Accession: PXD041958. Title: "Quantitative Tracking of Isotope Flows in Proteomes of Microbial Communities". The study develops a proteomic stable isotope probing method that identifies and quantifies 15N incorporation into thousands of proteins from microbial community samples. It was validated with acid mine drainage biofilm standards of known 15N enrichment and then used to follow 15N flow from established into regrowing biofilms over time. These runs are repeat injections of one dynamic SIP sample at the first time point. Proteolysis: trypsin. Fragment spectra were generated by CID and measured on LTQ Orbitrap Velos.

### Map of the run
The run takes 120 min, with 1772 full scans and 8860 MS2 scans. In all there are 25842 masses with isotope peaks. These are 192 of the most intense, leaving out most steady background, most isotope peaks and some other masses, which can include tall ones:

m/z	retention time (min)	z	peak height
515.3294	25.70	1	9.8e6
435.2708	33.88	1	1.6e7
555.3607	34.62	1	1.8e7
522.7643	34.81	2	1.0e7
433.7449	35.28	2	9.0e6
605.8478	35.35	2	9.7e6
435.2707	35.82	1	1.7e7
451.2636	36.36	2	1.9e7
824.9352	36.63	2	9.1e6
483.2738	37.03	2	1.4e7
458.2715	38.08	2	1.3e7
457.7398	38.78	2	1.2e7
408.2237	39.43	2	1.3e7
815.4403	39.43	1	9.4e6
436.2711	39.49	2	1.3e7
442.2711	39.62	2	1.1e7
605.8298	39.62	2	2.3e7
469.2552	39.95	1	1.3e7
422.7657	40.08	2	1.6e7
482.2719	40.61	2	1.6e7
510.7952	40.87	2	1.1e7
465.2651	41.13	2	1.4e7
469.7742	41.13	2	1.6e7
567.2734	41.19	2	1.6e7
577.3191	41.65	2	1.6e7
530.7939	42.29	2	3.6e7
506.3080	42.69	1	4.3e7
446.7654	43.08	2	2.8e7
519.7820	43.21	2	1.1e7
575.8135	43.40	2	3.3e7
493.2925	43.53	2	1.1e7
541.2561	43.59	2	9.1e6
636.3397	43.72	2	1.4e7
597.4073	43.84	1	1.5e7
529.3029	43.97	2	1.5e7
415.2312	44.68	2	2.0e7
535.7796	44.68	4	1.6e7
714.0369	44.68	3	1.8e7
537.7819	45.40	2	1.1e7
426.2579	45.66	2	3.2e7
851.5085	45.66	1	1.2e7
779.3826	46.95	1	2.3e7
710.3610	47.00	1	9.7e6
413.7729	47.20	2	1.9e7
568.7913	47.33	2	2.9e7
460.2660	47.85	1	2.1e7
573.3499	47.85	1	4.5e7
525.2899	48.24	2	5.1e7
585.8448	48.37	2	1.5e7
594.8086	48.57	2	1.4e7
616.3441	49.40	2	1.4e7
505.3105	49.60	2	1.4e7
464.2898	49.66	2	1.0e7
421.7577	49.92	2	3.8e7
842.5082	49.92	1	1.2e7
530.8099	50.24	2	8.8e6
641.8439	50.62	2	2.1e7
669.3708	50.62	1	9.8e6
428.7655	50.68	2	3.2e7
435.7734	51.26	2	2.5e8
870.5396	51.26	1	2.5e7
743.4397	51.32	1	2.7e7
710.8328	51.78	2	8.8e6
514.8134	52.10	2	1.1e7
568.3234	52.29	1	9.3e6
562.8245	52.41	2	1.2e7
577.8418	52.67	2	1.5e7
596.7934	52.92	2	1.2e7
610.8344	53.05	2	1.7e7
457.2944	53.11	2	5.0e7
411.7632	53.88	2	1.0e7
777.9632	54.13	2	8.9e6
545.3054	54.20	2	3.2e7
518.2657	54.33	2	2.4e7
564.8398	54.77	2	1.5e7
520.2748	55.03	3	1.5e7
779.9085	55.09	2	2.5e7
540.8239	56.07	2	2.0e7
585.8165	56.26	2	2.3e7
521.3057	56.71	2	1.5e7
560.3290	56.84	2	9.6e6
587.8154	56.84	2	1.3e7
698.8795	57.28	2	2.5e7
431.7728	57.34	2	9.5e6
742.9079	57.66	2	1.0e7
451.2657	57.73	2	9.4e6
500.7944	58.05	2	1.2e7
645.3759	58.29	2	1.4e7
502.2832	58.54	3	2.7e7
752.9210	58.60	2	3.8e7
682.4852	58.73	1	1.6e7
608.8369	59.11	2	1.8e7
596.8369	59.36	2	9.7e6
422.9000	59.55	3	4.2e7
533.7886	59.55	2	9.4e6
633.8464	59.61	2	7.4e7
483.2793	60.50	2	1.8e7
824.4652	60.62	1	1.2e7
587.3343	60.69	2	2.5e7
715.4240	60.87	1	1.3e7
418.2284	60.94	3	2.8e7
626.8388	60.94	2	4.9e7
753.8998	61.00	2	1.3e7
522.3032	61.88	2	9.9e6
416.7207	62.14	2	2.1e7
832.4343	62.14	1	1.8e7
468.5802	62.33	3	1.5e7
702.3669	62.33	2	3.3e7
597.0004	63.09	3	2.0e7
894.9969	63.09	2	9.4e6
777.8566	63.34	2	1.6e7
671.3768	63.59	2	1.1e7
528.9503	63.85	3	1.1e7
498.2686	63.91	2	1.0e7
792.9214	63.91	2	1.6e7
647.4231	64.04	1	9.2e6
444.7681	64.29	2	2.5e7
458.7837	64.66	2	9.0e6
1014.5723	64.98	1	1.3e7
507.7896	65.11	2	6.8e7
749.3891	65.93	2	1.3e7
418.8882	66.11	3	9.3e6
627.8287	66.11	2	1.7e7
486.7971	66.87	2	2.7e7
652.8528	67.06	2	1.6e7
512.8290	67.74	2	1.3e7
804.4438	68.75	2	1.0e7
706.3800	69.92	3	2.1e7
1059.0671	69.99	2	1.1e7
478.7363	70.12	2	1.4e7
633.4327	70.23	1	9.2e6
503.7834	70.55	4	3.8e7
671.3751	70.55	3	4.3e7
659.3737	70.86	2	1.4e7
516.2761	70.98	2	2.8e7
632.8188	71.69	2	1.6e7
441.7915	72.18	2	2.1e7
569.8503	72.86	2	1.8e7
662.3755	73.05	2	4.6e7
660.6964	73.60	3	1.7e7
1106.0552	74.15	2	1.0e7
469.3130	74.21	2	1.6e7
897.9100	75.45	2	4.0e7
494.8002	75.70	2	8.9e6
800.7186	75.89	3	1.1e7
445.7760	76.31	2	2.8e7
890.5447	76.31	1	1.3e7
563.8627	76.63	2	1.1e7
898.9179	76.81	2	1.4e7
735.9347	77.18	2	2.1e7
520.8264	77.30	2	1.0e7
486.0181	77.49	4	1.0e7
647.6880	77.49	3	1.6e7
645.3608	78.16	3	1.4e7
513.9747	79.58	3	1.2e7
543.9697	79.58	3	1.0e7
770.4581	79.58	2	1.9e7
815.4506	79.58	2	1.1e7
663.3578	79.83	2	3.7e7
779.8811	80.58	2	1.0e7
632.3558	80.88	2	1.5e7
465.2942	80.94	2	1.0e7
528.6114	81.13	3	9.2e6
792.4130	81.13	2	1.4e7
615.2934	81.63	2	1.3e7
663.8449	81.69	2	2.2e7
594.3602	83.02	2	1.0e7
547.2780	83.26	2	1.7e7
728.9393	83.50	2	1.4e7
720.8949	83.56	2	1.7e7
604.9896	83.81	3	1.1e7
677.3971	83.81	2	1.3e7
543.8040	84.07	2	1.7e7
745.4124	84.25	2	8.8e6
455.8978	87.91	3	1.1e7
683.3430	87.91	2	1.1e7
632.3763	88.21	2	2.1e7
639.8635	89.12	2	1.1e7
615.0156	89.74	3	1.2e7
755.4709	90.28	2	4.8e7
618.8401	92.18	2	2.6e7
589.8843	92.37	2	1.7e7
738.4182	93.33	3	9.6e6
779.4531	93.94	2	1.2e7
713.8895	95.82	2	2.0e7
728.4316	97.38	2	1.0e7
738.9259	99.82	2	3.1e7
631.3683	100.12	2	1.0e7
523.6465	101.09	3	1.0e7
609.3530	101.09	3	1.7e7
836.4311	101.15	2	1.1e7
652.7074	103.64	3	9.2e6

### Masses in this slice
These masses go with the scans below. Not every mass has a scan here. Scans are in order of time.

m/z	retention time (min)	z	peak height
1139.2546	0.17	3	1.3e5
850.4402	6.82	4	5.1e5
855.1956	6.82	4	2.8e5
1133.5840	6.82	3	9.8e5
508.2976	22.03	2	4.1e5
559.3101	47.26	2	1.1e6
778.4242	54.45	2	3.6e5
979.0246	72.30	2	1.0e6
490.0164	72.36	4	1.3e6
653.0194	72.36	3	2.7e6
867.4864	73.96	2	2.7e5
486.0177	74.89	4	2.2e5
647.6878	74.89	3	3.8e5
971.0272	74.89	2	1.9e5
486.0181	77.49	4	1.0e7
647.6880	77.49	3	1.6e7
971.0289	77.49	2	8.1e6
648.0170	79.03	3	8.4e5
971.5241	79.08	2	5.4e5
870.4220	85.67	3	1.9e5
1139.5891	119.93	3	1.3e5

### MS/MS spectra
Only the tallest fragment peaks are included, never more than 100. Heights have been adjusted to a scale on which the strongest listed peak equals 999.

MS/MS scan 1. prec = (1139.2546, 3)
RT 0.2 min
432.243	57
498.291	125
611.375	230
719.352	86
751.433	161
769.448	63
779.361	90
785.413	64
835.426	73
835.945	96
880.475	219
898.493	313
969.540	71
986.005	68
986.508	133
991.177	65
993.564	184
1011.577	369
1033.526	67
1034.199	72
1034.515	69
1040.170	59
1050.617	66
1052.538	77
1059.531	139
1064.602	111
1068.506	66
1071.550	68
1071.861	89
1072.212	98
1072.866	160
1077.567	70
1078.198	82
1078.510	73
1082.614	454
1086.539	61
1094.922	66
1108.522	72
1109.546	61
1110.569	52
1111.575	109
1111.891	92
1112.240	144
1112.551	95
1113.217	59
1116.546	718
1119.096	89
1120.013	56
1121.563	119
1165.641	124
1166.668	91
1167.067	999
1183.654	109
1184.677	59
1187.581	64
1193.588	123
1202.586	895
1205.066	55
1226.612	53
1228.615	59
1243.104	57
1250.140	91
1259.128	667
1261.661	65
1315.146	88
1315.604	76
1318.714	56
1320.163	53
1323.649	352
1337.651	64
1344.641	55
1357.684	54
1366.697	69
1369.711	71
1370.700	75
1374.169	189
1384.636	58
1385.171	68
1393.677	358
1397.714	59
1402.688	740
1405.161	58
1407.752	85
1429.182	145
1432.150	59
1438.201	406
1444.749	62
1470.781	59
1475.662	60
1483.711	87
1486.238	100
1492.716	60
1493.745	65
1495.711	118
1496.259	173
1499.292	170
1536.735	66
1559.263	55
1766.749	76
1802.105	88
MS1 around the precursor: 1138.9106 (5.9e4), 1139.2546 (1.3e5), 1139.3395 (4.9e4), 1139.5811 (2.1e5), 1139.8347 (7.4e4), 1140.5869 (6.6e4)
Top candidate: IALELAGTELATNM(ox)GMLGALAGLTHAVTMDGLDK at M+1
P(correct): 0.75
Next best: IALELAGTELATNMGM(ox)LGALAGLTHAVTMDGLDK at M+1 (confidence 0.10)
The site of the modification is ambiguous.
Marked peaks, assuming the first:
432.243	y4
779.361	y7
1086.539	y10
1187.581	y11
1357.684	y13
835.426	y17++
986.005	y20++
1059.531	y21++
1116.546	y22++
1167.067	y23++
1202.586	y24++
1259.128	y25++
1323.649	y26++
1374.169	y27++
1402.688	y28++
1438.201	y29++
1559.263	y31++
611.375	b6
769.448	b8
898.493	b9
1011.577	b10
1082.614	b11
1183.654	b12
1444.749	b14
1318.714	b27++
1068.506	y10-H2O
1193.588	y24-H2O++
1250.140	y25-H2O++
1315.146	y26-NH3++
1393.677	y28-H2O++
1429.182	y29-H2O++
1486.238	y30-NH3++
751.433	b8-H2O
880.475	b9-H2O
993.564	b10-H2O
1064.602	b11-H2O
1165.641	b12-H2O
1483.711	b30-NH3++
986.508	y20++ M+1

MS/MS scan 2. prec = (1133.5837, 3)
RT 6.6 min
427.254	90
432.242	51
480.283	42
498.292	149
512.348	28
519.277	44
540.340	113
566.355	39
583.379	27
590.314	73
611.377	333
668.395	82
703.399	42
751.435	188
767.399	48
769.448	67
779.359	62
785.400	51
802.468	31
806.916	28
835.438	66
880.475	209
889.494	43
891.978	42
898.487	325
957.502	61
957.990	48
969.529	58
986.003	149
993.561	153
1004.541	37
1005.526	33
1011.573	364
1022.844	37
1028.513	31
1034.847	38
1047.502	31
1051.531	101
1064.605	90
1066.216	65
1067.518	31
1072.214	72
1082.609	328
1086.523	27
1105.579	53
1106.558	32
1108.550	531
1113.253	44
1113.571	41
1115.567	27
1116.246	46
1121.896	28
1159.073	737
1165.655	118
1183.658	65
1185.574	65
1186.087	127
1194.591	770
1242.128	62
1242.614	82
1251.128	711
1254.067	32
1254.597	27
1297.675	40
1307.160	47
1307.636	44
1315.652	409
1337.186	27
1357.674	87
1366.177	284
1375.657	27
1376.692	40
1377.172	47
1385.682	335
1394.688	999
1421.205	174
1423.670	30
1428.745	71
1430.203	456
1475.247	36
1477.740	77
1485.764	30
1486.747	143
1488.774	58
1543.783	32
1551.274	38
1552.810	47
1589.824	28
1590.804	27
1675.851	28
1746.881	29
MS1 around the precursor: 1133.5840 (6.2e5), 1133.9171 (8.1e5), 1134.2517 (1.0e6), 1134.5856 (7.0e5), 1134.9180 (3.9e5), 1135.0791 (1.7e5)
Top candidate: IALELAGTELATNMGMLGALAGLTHAVTMDGLDK
P(correct): 0.99
Marked peaks:
432.242	y4
779.359	y7
1086.523	y10
1357.674	y13
806.916	y16++
835.438	y17++
891.978	y18++
957.502	y19++
986.003	y20++
1051.531	y21++
1108.550	y22++
1159.073	y23++
1194.591	y24++
1251.128	y25++
1315.652	y26++
1366.177	y27++
1394.688	y28++
1430.203	y29++
1486.747	y30++
1551.274	y31++
1072.214	y32+++
427.254	b4
540.340	b5
611.377	b6
668.395	b7
769.448	b8
898.487	b9
1011.573	b10
1082.609	b11
1183.658	b12
1428.745	b14
1485.764	b15
1185.574	y24-H2O++
1186.087	y24-NH3++
1242.128	y25-H2O++
1242.614	y25-NH3++
1385.682	y28-H2O++
1421.205	y29-H2O++
1477.740	y30-H2O++
751.435	b8-H2O
880.475	b9-H2O
993.561	b10-H2O
1064.605	b11-H2O
1165.655	b12-H2O
1475.247	b30-H2O++
512.348	a5
583.379	a6

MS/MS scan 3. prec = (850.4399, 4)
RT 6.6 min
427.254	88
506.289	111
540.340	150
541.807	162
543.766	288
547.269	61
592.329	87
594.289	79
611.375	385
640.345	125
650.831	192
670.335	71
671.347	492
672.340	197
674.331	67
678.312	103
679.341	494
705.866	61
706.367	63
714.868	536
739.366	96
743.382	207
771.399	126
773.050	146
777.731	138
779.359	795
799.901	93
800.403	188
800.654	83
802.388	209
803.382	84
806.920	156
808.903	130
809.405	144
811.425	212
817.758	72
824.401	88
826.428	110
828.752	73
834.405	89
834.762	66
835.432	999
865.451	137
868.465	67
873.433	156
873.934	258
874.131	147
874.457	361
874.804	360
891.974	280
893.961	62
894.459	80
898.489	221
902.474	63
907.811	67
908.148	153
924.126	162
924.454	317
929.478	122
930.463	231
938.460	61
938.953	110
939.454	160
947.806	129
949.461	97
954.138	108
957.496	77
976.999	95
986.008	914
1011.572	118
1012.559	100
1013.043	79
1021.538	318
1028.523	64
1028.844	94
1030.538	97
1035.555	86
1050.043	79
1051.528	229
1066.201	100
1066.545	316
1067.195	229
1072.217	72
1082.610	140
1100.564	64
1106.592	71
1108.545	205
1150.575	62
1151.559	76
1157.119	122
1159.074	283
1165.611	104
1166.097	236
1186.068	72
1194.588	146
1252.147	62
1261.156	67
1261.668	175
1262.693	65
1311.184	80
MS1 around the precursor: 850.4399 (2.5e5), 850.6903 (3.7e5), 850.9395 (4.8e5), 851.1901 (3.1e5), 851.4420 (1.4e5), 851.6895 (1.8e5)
Same neutral mass as scan 2, at another charge and at about the same time. The peaks in common include that scan's y18++, y19++, y20++, y21++, y22++, y23++, y24++ and y32+++.
Top candidate: IALELAGTELATNMGMLGALAGLTHAVTMDGLDK
P(correct): 0.99
Marked peaks:
547.269	y5
678.312	y6
779.359	y7
949.461	y9
543.766	y10++
594.289	y11++
650.831	y12++
679.341	y13++
714.868	y14++
771.399	y15++
806.920	y16++
835.432	y17++
891.974	y18++
957.496	y19++
986.008	y20++
1051.528	y21++
1108.545	y22++
739.366	y22+++
1159.074	y23++
773.050	y23+++
1194.588	y24++
1072.217	y32+++
427.254	b4
540.340	b5
611.375	b6
898.489	b9
1011.572	b10
1082.610	b11
1261.156	b26++
670.335	y13-H2O++
826.428	y17-H2O++
976.999	y20-H2O++
1186.068	y24-NH3++
1252.147	b26-H2O++
1261.668	b26++ M+1

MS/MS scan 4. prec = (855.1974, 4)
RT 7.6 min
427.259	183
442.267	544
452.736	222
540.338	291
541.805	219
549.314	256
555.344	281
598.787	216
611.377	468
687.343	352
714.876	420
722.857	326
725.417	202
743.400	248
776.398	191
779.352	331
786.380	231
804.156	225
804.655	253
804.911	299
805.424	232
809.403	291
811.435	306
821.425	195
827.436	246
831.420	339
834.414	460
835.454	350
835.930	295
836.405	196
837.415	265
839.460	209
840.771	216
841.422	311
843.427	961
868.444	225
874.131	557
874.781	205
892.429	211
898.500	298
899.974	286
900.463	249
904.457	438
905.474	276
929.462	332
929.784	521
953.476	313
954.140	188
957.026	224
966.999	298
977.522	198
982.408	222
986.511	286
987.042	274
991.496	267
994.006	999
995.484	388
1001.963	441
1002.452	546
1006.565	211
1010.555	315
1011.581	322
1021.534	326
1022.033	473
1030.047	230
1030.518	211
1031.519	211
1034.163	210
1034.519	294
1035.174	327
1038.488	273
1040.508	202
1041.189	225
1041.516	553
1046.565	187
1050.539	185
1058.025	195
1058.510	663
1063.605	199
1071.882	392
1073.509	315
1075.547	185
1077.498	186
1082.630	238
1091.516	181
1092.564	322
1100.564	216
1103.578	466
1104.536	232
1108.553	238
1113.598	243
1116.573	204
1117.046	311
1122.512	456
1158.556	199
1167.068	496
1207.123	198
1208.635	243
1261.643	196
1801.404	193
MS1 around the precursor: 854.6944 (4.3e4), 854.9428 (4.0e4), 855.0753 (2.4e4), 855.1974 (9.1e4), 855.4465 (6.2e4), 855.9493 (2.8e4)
Top candidate: IALELAGTELATNMGMLGALAGLTHAVTM(ox)DGLDK at M+3
P(correct): 0.75
Next best: IALELAGTELATN(deam)MGMLGALAGLTHAVTM(ox)DGLDK at M+2 (confidence 0.05); IALELAGTELATNMGMLGALAGLTH(ox)AVTMDGLDK at M+3 (confidence 0.05)
Marked peaks, assuming the first:
687.343	y13++
722.857	y14++
843.427	y17++
899.974	y18++
994.006	y20++
1167.068	y23++
427.259	b4
540.338	b5
611.377	b6
898.500	b9
1011.581	b10
1082.630	b11
811.435	y17-CH4SO++
834.414	y17-H2O++
1050.539	y21-H2O++
1158.556	y23-NH3++

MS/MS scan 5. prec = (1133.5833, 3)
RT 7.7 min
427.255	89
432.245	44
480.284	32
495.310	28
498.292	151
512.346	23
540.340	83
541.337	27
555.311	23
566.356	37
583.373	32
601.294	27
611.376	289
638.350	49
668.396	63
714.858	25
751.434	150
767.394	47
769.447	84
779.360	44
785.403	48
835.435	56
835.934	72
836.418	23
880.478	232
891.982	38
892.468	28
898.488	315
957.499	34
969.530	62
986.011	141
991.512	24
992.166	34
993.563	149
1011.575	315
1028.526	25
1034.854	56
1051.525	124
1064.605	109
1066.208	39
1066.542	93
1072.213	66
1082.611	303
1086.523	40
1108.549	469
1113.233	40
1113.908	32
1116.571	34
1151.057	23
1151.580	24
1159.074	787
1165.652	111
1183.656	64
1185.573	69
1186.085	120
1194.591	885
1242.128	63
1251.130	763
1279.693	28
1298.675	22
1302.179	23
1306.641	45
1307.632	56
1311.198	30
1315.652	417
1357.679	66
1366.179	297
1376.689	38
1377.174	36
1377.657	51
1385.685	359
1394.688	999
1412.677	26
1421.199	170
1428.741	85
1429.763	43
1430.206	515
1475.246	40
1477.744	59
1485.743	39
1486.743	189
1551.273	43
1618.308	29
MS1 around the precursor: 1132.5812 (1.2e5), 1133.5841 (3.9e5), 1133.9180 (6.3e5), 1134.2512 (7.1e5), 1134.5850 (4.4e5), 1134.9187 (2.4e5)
The same precursor as scan 2. Shared peaks include scan 2's y25++, y26++, y27++, y28++, y29++, y30++, y31++ and y32+++.
Top candidate: IALELAGTELATNMGMLGALAGLTHAVTMDGLDK
P(correct): 0.99
Marked peaks:
432.245	y4
779.360	y7
1086.523	y10
1357.679	y13
714.858	y14++
835.435	y17++
891.982	y18++
957.499	y19++
986.011	y20++
1051.525	y21++
1108.549	y22++
1159.074	y23++
1194.591	y24++
1251.130	y25++
1315.652	y26++
1366.179	y27++
1394.688	y28++
1430.206	y29++
1486.743	y30++
1551.273	y31++
1072.213	y32+++
427.255	b4
540.340	b5
611.376	b6
668.396	b7
769.447	b8
898.488	b9
1011.575	b10
1082.611	b11
1183.656	b12
1428.741	b14
1185.573	y24-H2O++
1186.085	y24-NH3++
1242.128	y25-H2O++
1306.641	y26-H2O++
1385.685	y28-H2O++
1421.199	y29-H2O++
1477.744	y30-H2O++
751.434	b8-H2O
880.478	b9-H2O
993.563	b10-H2O
1064.605	b11-H2O
1165.652	b12-H2O
1279.693	b13-H2O
1302.179	b27-NH3++
1475.246	b30-H2O++
1618.308	b33-NH3++
512.346	a5
835.934	y17++ M+1

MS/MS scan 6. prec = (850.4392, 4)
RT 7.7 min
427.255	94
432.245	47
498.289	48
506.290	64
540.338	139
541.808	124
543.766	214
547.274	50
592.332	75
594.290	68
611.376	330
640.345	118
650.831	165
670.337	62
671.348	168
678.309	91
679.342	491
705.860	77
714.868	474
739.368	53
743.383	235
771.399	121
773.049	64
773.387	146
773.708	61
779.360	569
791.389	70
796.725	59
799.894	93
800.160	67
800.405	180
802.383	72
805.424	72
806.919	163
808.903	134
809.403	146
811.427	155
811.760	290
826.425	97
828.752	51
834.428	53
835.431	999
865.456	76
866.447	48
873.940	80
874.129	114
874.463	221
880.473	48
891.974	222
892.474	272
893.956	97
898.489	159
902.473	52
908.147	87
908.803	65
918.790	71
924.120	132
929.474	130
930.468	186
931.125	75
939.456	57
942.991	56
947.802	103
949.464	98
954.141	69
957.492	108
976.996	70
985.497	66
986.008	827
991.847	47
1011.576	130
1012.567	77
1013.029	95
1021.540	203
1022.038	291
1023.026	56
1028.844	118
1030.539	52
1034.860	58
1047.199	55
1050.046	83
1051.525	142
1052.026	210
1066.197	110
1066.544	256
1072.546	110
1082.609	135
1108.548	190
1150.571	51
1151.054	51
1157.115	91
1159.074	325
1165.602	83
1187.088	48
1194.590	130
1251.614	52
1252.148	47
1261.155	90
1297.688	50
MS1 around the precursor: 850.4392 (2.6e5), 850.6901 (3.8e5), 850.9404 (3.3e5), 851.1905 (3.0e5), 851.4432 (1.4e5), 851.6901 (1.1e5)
Same neutral mass as scan 5, in a different charge state and at about the same time. Shared peaks include that scan's y17++, y18++, y19++, y20++, y21++, y22++, y23++ and y24++.
Top candidate: IALELAGTELATNMGMLGALAGLTHAVTMDGLDK
P(correct): 0.99
Marked peaks:
432.245	y4
547.274	y5
678.309	y6
779.360	y7
949.464	y9
543.766	y10++
594.290	y11++
650.831	y12++
679.342	y13++
714.868	y14++
771.399	y15++
806.919	y16++
835.431	y17++
891.974	y18++
957.492	y19++
986.008	y20++
1051.525	y21++
1108.548	y22++
739.368	y22+++
1159.074	y23++
773.049	y23+++
1194.590	y24++
796.725	y24+++
834.428	y25+++
427.255	b4
540.338	b5
611.376	b6
898.489	b9
1011.576	b10
1082.609	b11
1297.688	b13
1261.155	b26++
670.337	y13-H2O++
705.860	y14-H2O++
826.425	y17-H2O++
976.996	y20-H2O++
880.473	b9-H2O
1252.148	b26-H2O++
773.387	y23+++ M+1
892.474	y18++ M+1
1052.026	y21++ M+1

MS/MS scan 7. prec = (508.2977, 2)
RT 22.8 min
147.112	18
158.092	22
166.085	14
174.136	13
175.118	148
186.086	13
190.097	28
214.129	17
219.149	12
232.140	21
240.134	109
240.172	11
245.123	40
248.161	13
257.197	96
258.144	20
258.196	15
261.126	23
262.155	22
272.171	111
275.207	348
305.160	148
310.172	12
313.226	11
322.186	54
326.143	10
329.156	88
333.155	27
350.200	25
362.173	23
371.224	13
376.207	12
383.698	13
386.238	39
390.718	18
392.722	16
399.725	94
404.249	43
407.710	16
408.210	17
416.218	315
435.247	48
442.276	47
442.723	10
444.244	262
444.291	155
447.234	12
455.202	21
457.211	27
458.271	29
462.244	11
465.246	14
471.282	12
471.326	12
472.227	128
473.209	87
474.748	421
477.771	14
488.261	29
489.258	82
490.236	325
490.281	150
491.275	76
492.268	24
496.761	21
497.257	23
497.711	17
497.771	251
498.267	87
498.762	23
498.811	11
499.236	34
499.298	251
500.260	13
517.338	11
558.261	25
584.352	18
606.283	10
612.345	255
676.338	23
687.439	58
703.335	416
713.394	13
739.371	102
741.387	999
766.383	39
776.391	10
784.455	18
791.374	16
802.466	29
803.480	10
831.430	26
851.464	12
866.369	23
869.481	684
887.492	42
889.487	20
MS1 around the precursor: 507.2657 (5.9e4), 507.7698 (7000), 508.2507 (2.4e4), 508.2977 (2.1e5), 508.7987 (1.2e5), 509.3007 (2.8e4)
Top candidate: GRN(deam)AVIEKK
P(correct): 0.99
Marked peaks:
147.112	y1
275.207	y2
404.249	y3
517.338	y4
687.439	y6
802.466	y7
214.129	b2
329.156	b3
612.345	b6
741.387	b7
869.481	b8
435.247	b8++
257.197	y2-H2O
386.238	y3-H2O
784.455	y7-H2O
851.464	b8-H2O
584.352	a6
713.394	a7

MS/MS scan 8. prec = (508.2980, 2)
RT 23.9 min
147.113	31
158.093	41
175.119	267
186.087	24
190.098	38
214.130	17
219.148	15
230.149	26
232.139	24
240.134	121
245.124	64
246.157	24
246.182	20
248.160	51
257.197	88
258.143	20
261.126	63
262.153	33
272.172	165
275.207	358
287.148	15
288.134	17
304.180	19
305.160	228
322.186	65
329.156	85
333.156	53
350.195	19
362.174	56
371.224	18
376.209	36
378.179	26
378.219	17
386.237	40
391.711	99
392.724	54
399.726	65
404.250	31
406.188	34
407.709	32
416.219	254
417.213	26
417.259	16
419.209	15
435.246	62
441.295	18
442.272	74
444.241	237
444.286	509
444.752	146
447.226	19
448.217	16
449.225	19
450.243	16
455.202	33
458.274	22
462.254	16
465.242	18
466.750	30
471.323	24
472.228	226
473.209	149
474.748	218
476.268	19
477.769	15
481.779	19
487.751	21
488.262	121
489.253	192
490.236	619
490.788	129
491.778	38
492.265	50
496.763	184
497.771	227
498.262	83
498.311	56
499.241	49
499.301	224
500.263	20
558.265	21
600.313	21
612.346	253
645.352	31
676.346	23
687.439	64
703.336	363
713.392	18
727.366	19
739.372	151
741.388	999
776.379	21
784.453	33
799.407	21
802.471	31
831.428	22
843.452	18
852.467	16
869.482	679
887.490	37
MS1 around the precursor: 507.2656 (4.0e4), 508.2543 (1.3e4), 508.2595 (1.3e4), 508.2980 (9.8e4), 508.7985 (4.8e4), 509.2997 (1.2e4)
The same precursor as scan 7. The peaks in common include that scan's b7, b8, b8++, y1, y2, y3, y6 and y7.
Top candidate: GRN(deam)AVIEKK
P(correct): 0.95
Marked peaks:
147.113	y1
275.207	y2
404.250	y3
687.439	y6
802.471	y7
214.130	b2
329.156	b3
612.346	b6
741.388	b7
869.482	b8
435.246	b8++
257.197	y2-H2O
386.237	y3-H2O
784.453	y7-H2O
713.392	a7

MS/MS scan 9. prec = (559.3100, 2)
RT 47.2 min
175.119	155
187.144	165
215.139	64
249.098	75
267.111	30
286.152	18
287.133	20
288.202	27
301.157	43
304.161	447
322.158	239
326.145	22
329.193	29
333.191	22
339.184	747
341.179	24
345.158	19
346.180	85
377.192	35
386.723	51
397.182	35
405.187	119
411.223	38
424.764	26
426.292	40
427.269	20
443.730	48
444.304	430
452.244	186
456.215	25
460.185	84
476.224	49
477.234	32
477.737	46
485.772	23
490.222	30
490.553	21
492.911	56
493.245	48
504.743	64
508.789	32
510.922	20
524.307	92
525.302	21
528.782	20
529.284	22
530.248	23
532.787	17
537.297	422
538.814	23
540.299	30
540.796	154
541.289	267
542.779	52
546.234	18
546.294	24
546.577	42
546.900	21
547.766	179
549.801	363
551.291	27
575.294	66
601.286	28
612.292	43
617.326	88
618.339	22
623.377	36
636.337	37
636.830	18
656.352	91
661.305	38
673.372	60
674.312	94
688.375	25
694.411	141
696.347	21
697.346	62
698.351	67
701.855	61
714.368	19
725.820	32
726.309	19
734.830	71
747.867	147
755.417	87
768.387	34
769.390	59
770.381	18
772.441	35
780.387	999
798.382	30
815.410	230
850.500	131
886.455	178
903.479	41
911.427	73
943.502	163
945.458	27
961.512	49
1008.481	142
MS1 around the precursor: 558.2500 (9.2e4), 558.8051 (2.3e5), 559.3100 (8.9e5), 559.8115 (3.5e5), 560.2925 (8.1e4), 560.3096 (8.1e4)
Top candidate: TIMVNDIRR
P(correct): 0.85
Marked peaks:
175.119	y1
444.304	y3
673.372	y5
772.441	y6
386.723	y6++
903.479	y7
452.244	y7++
508.789	y8++
215.139	b2
346.180	b3
674.312	b6
943.502	b8
426.292	y3-H2O
656.352	y5-NH3
755.417	y6-NH3
886.455	y7-NH3
443.730	y7-NH3++
769.390	b7-H2O
770.381	b7-NH3
187.144	a2
345.158	internal MVN
460.185	internal MVND

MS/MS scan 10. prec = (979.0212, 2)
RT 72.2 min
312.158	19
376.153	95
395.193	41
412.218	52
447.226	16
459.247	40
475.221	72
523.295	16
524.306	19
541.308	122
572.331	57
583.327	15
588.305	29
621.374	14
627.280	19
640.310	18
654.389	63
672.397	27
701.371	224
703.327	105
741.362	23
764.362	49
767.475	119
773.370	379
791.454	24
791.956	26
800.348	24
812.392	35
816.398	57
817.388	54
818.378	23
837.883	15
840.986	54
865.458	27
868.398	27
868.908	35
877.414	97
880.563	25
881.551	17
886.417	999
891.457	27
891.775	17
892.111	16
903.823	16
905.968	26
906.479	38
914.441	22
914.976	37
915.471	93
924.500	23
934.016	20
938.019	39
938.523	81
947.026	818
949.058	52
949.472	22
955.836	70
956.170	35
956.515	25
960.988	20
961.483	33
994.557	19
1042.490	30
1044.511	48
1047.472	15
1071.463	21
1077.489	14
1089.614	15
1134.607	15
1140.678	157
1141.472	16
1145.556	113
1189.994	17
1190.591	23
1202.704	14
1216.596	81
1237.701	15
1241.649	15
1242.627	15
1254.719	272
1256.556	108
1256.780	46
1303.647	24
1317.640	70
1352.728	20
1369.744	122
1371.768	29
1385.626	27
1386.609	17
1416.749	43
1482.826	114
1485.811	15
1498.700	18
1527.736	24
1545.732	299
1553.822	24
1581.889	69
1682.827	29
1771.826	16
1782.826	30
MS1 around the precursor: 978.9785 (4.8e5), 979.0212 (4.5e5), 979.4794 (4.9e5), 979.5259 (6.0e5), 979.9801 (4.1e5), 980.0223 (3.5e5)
Top candidate: M(ox)EVVLDNPYILIHEKK
P(correct): 0.99
Marked peaks:
541.308	y4
654.389	y5
767.475	y6
880.563	y7
1140.678	y9
1254.719	y10
1369.744	y11
1482.826	y12
1581.889	y13
791.454	y13++
840.986	y14++
376.153	b3
475.221	b4
588.305	b5
703.327	b6
817.388	b7
914.441	b8
1077.489	b9
1190.591	b10
1303.647	b11
1416.749	b12
1553.822	b13
1682.827	b14
905.968	b15++
523.295	y4-H2O
1237.701	y10-NH3
1352.728	y11-NH3
524.306	b5-CH4SO
800.348	b7-NH3
447.226	a4
947.026	parent-CH4SO++
791.956	y13++ M+1

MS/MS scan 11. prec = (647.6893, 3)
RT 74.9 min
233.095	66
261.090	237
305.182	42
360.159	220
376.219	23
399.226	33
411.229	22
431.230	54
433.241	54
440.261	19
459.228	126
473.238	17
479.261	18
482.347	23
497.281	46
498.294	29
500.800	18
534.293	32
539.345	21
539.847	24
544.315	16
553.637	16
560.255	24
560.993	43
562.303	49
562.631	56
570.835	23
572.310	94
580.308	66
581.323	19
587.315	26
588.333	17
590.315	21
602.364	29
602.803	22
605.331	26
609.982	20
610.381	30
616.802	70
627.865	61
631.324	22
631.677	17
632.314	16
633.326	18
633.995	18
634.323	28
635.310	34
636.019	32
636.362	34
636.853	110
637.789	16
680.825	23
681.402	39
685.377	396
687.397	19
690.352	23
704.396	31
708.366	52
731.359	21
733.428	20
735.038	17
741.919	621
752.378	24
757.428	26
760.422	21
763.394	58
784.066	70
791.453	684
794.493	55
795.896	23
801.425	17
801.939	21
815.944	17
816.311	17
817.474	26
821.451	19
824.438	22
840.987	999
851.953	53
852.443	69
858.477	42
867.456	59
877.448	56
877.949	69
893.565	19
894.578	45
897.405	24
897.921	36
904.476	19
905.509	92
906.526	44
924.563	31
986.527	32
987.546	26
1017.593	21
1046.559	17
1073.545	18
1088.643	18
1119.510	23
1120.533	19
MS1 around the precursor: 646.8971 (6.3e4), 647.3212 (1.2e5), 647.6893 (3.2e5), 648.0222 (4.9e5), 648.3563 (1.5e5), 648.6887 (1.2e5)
Against scan 10, the neutral mass is about 15.98 Da lighter. Recurring here: that scan's y13++ and y14++. Moved by the same mass: scan 10's b4 to 459.228, b5 to 572.310.
Top candidate: MEVVLDNPYILIHEKK
P(correct): 0.90
Marked peaks:
627.865	y10++
685.377	y11++
741.919	y12++
791.453	y13++
840.987	y14++
560.993	y14+++
905.509	y15++
261.090	b2
360.159	b3
459.228	b4
572.310	b5
233.095	a2
431.230	a4
544.315	a5

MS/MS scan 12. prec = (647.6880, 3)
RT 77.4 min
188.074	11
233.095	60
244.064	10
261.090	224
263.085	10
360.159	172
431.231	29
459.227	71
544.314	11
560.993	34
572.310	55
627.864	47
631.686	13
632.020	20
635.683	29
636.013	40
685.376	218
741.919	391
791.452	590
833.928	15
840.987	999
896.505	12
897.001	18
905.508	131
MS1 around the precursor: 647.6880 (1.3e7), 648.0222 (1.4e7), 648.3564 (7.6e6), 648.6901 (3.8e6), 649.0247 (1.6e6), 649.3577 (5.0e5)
The same precursor as scan 11, but 3 min later. Recurring here: that scan's b5, y10++, y11++, y12++, y13++, y14++, y14+++ and y15++.
Top candidate: MEVVLDNPYILIHEKK
P(correct): 0.90
Marked peaks:
627.864	y10++
685.376	y11++
741.919	y12++
791.452	y13++
840.987	y14++
560.993	y14+++
905.508	y15++
261.090	b2
360.159	b3
459.227	b4
572.310	b5
833.928	b14++
896.505	y15-H2O++
897.001	y15-NH3++
233.095	a2
431.231	a4
544.314	a5

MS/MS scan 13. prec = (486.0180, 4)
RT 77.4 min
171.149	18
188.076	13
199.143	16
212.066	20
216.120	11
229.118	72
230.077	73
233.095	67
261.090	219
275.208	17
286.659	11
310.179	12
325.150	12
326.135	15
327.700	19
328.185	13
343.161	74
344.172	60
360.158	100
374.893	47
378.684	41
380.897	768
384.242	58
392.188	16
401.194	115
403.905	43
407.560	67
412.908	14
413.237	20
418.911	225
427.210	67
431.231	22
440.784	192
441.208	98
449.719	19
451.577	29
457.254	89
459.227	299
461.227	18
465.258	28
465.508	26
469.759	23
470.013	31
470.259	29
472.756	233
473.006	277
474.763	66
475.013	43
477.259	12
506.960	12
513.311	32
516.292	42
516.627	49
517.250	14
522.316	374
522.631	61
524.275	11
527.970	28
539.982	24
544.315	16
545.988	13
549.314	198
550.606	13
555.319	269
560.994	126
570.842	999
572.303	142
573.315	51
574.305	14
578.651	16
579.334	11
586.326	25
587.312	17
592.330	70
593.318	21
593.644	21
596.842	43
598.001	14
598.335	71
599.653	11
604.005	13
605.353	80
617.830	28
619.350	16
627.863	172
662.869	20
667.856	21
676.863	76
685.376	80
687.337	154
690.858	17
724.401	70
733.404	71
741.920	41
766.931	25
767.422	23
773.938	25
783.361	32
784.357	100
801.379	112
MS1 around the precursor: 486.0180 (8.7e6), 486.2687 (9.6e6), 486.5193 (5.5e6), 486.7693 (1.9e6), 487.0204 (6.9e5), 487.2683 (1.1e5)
Same neutral mass as scan 12, at another charge and at about the same time. Recurring here: that scan's b2, b3, b4, y10++, y11++, y12++ and y14+++.
Top candidate: MEVVLDNPYILIHEKK
P(correct): 0.99
Marked peaks:
275.208	y2
327.700	y5++
384.242	y6++
440.784	y7++
522.316	y8++
570.842	y9++
380.897	y9+++
627.863	y10++
418.911	y10+++
685.376	y11++
457.254	y11+++
741.920	y12++
527.970	y13+++
560.994	y14+++
604.005	y15+++
261.090	b2
360.158	b3
459.227	b4
687.337	b6
801.379	b7
513.311	y8-H2O++
619.350	y10-NH3++
676.863	y11-NH3++
733.404	y12-NH3++
784.357	b7-NH3
233.095	a2
431.231	a4
171.149	internal VV-CO
199.143	internal VV
229.118	internal EV
230.077	internal DN
328.185	internal EVV
343.161	internal LDN

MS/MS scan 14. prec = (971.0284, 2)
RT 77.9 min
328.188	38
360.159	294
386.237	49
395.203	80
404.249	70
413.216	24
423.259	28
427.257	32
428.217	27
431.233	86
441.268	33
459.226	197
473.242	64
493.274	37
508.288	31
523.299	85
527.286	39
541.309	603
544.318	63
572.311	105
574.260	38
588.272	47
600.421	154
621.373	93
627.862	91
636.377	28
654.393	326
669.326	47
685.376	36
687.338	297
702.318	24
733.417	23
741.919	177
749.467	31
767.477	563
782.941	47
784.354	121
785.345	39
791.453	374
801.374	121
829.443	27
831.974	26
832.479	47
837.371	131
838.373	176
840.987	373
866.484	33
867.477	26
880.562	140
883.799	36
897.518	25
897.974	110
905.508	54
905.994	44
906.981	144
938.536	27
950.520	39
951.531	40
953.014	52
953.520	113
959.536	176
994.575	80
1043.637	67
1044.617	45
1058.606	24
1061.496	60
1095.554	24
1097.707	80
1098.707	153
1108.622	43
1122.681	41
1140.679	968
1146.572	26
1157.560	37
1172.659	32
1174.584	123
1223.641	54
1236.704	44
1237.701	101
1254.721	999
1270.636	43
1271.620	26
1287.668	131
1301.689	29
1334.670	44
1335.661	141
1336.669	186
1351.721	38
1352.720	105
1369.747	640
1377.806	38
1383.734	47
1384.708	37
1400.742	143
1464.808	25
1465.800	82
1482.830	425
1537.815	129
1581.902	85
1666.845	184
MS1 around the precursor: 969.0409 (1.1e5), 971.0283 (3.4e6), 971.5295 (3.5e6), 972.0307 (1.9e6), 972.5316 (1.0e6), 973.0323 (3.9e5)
The same neutral mass as scan 12, at another charge. Recurring here: that scan's b4, b5, y10++, y11++, y12++, y13++, y14++ and y15++.
Top candidate: MEVVLDNPYILIHEKK
P(correct): 0.99
Marked peaks:
404.249	y3
541.309	y4
654.393	y5
767.477	y6
880.562	y7
1140.679	y9
1254.721	y10
627.862	y10++
1369.747	y11
685.376	y11++
1482.830	y12
741.919	y12++
1581.902	y13
791.453	y13++
840.987	y14++
905.508	y15++
360.159	b3
459.226	b4
572.311	b5
687.338	b6
801.374	b7
1061.496	b9
1174.584	b10
1287.668	b11
1400.742	b12
1537.815	b13
1666.845	b14
897.974	b15++
386.237	y3-H2O
523.299	y4-H2O
636.377	y5-H2O
749.467	y6-H2O
1236.704	y10-H2O
1237.701	y10-NH3
1352.720	y11-NH3
1464.808	y12-H2O
1465.800	y12-NH3
782.941	y13-NH3++
832.479	y14-NH3++
669.326	b6-H2O
784.354	b7-NH3
1157.560	b10-NH3
1270.636	b11-NH3
1383.734	b12-NH3
431.233	a4
544.318	a5
328.188	internal EVV
395.203	internal HEK
427.257	internal VVLD
441.268	internal EVVL
493.274	internal LIHE
508.288	internal IHEK

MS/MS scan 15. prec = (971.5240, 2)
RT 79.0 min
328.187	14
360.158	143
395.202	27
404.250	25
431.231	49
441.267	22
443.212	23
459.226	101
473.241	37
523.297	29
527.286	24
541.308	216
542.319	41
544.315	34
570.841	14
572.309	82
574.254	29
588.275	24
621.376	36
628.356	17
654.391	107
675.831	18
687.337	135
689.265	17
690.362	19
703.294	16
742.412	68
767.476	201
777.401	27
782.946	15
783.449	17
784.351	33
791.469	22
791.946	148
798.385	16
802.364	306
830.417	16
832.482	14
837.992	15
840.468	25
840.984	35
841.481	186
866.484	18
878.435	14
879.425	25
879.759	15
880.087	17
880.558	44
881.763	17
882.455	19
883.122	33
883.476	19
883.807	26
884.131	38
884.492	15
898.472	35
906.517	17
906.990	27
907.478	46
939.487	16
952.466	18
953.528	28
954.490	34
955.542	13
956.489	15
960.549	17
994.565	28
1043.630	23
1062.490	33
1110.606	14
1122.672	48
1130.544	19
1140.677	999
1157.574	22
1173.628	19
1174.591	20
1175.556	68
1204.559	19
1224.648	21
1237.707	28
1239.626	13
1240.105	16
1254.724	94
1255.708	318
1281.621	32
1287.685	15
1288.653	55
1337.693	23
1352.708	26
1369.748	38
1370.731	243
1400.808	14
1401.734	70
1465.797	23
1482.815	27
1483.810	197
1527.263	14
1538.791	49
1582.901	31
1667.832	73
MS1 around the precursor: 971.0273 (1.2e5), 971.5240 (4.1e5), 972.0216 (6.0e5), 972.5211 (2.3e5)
Relative to scan 11, the neutral mass is about 0.99 Da heavier. The peaks in common include scan 11's b3, b4 and b5. Shifted by that mass, divided by the ion's charge: scan 11's y10++ to 628.356, y12++ to 742.412, y13++ to 791.946, y14++ to 841.481.
Top candidate: MEVVLDN(deam)PYILIHEKK
P(correct): 0.99
Marked peaks:
404.250	y3
541.308	y4
654.391	y5
767.476	y6
880.558	y7
1043.630	y8
1140.677	y9
570.841	y9++
1255.708	y10
628.356	y10++
1370.731	y11
1483.810	y12
742.412	y12++
1582.901	y13
791.946	y13++
841.481	y14++
360.158	b3
459.226	b4
572.309	b5
687.337	b6
802.364	b7
1062.490	b9
1175.556	b10
1288.653	b11
1401.734	b12
1538.791	b13
1667.832	b14
898.472	b15++
523.297	y4-H2O
1122.672	y9-H2O
1237.707	y10-H2O
1352.708	y11-H2O
1465.797	y12-H2O
782.946	y13-H2O++
832.482	y14-H2O++
784.351	b7-H2O
431.231	a4
544.315	a5
328.187	internal EVV
395.202	internal HEK
441.267	internal EVVL
443.212	internal VLDN(deam)
783.449	y13-H2O++ M+1

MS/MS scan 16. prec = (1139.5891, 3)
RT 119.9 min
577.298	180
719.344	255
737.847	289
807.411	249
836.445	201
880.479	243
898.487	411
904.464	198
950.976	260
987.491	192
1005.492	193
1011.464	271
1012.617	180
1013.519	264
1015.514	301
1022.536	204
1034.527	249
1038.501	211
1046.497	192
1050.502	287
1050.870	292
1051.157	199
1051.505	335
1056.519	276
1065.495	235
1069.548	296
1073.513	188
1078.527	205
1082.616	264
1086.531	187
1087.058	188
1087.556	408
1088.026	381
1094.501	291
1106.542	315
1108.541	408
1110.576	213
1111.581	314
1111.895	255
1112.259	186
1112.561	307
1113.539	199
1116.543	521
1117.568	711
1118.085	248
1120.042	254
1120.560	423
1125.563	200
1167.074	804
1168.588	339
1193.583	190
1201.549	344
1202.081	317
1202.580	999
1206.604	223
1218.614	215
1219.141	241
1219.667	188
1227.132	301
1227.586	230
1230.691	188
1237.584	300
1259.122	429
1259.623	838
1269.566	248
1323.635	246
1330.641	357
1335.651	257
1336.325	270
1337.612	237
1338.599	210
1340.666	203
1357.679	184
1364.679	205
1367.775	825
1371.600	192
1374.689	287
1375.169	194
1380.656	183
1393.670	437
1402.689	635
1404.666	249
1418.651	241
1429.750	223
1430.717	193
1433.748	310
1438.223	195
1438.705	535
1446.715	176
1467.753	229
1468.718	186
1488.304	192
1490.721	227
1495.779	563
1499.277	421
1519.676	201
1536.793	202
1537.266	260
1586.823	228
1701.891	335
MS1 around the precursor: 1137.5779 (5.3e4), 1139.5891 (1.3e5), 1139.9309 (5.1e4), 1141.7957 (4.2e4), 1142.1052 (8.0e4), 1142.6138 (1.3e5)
Top candidate: IALELAGTELATNMGM(ox)LGALAGLTHAVTMDGLDK at M+2
P(correct): 0.45
Next best: IALELAGTELATNM(ox)GMLGALAGLTHAVTMDGLDK at M+2 (confidence 0.45)
The site of the modification is ambiguous.
Marked peaks, assuming the first:
1086.531	y10
1357.679	y13
1116.543	y22++
1167.074	y23++
1202.580	y24++
1259.122	y25++
1323.635	y26++
1402.689	y28++
1438.223	y29++
898.487	b9
1082.616	b11
1340.666	y13-NH3
1050.502	y21-H2O++
1193.583	y24-H2O++
1227.132	y25-CH4SO++
1393.670	y28-H2O++
880.479	b9-H2O
1467.753	b15-H2O
1468.718	b15-NH3
1259.623	y25++ M+1

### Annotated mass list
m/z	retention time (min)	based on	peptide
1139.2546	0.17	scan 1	IALELAGTELATNM(ox)GMLGALAGLTHAVTMDGLDK at M+1 (site uncertain)
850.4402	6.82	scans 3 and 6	IALELAGTELATNMGMLGALAGLTHAVTMDGLDK
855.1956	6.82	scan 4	IALELAGTELATNMGMLGALAGLTHAVTM(ox)DGLDK at M+3 (modification uncertain)
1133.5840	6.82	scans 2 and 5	IALELAGTELATNMGMLGALAGLTHAVTMDGLDK
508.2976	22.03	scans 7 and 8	GRN(deam)AVIEKK
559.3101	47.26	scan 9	TIMVNDIRR
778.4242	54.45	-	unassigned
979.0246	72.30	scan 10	M(ox)EVVLDNPYILIHEKK
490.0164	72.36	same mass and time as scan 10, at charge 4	M(ox)EVVLDNPYILIHEKK
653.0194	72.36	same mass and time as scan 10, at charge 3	M(ox)EVVLDNPYILIHEKK
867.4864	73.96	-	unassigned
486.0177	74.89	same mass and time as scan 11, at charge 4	MEVVLDNPYILIHEKK
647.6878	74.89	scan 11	MEVVLDNPYILIHEKK
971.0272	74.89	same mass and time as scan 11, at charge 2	MEVVLDNPYILIHEKK
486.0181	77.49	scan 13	MEVVLDNPYILIHEKK
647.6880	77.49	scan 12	MEVVLDNPYILIHEKK
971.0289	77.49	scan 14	MEVVLDNPYILIHEKK
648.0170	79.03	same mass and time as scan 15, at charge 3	MEVVLDN(deam)PYILIHEKK
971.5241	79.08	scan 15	MEVVLDN(deam)PYILIHEKK
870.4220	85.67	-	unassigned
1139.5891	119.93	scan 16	IALELAGTELATNMGM(ox)LGALAGLTHAVTMDGLDK at M+2 (site uncertain)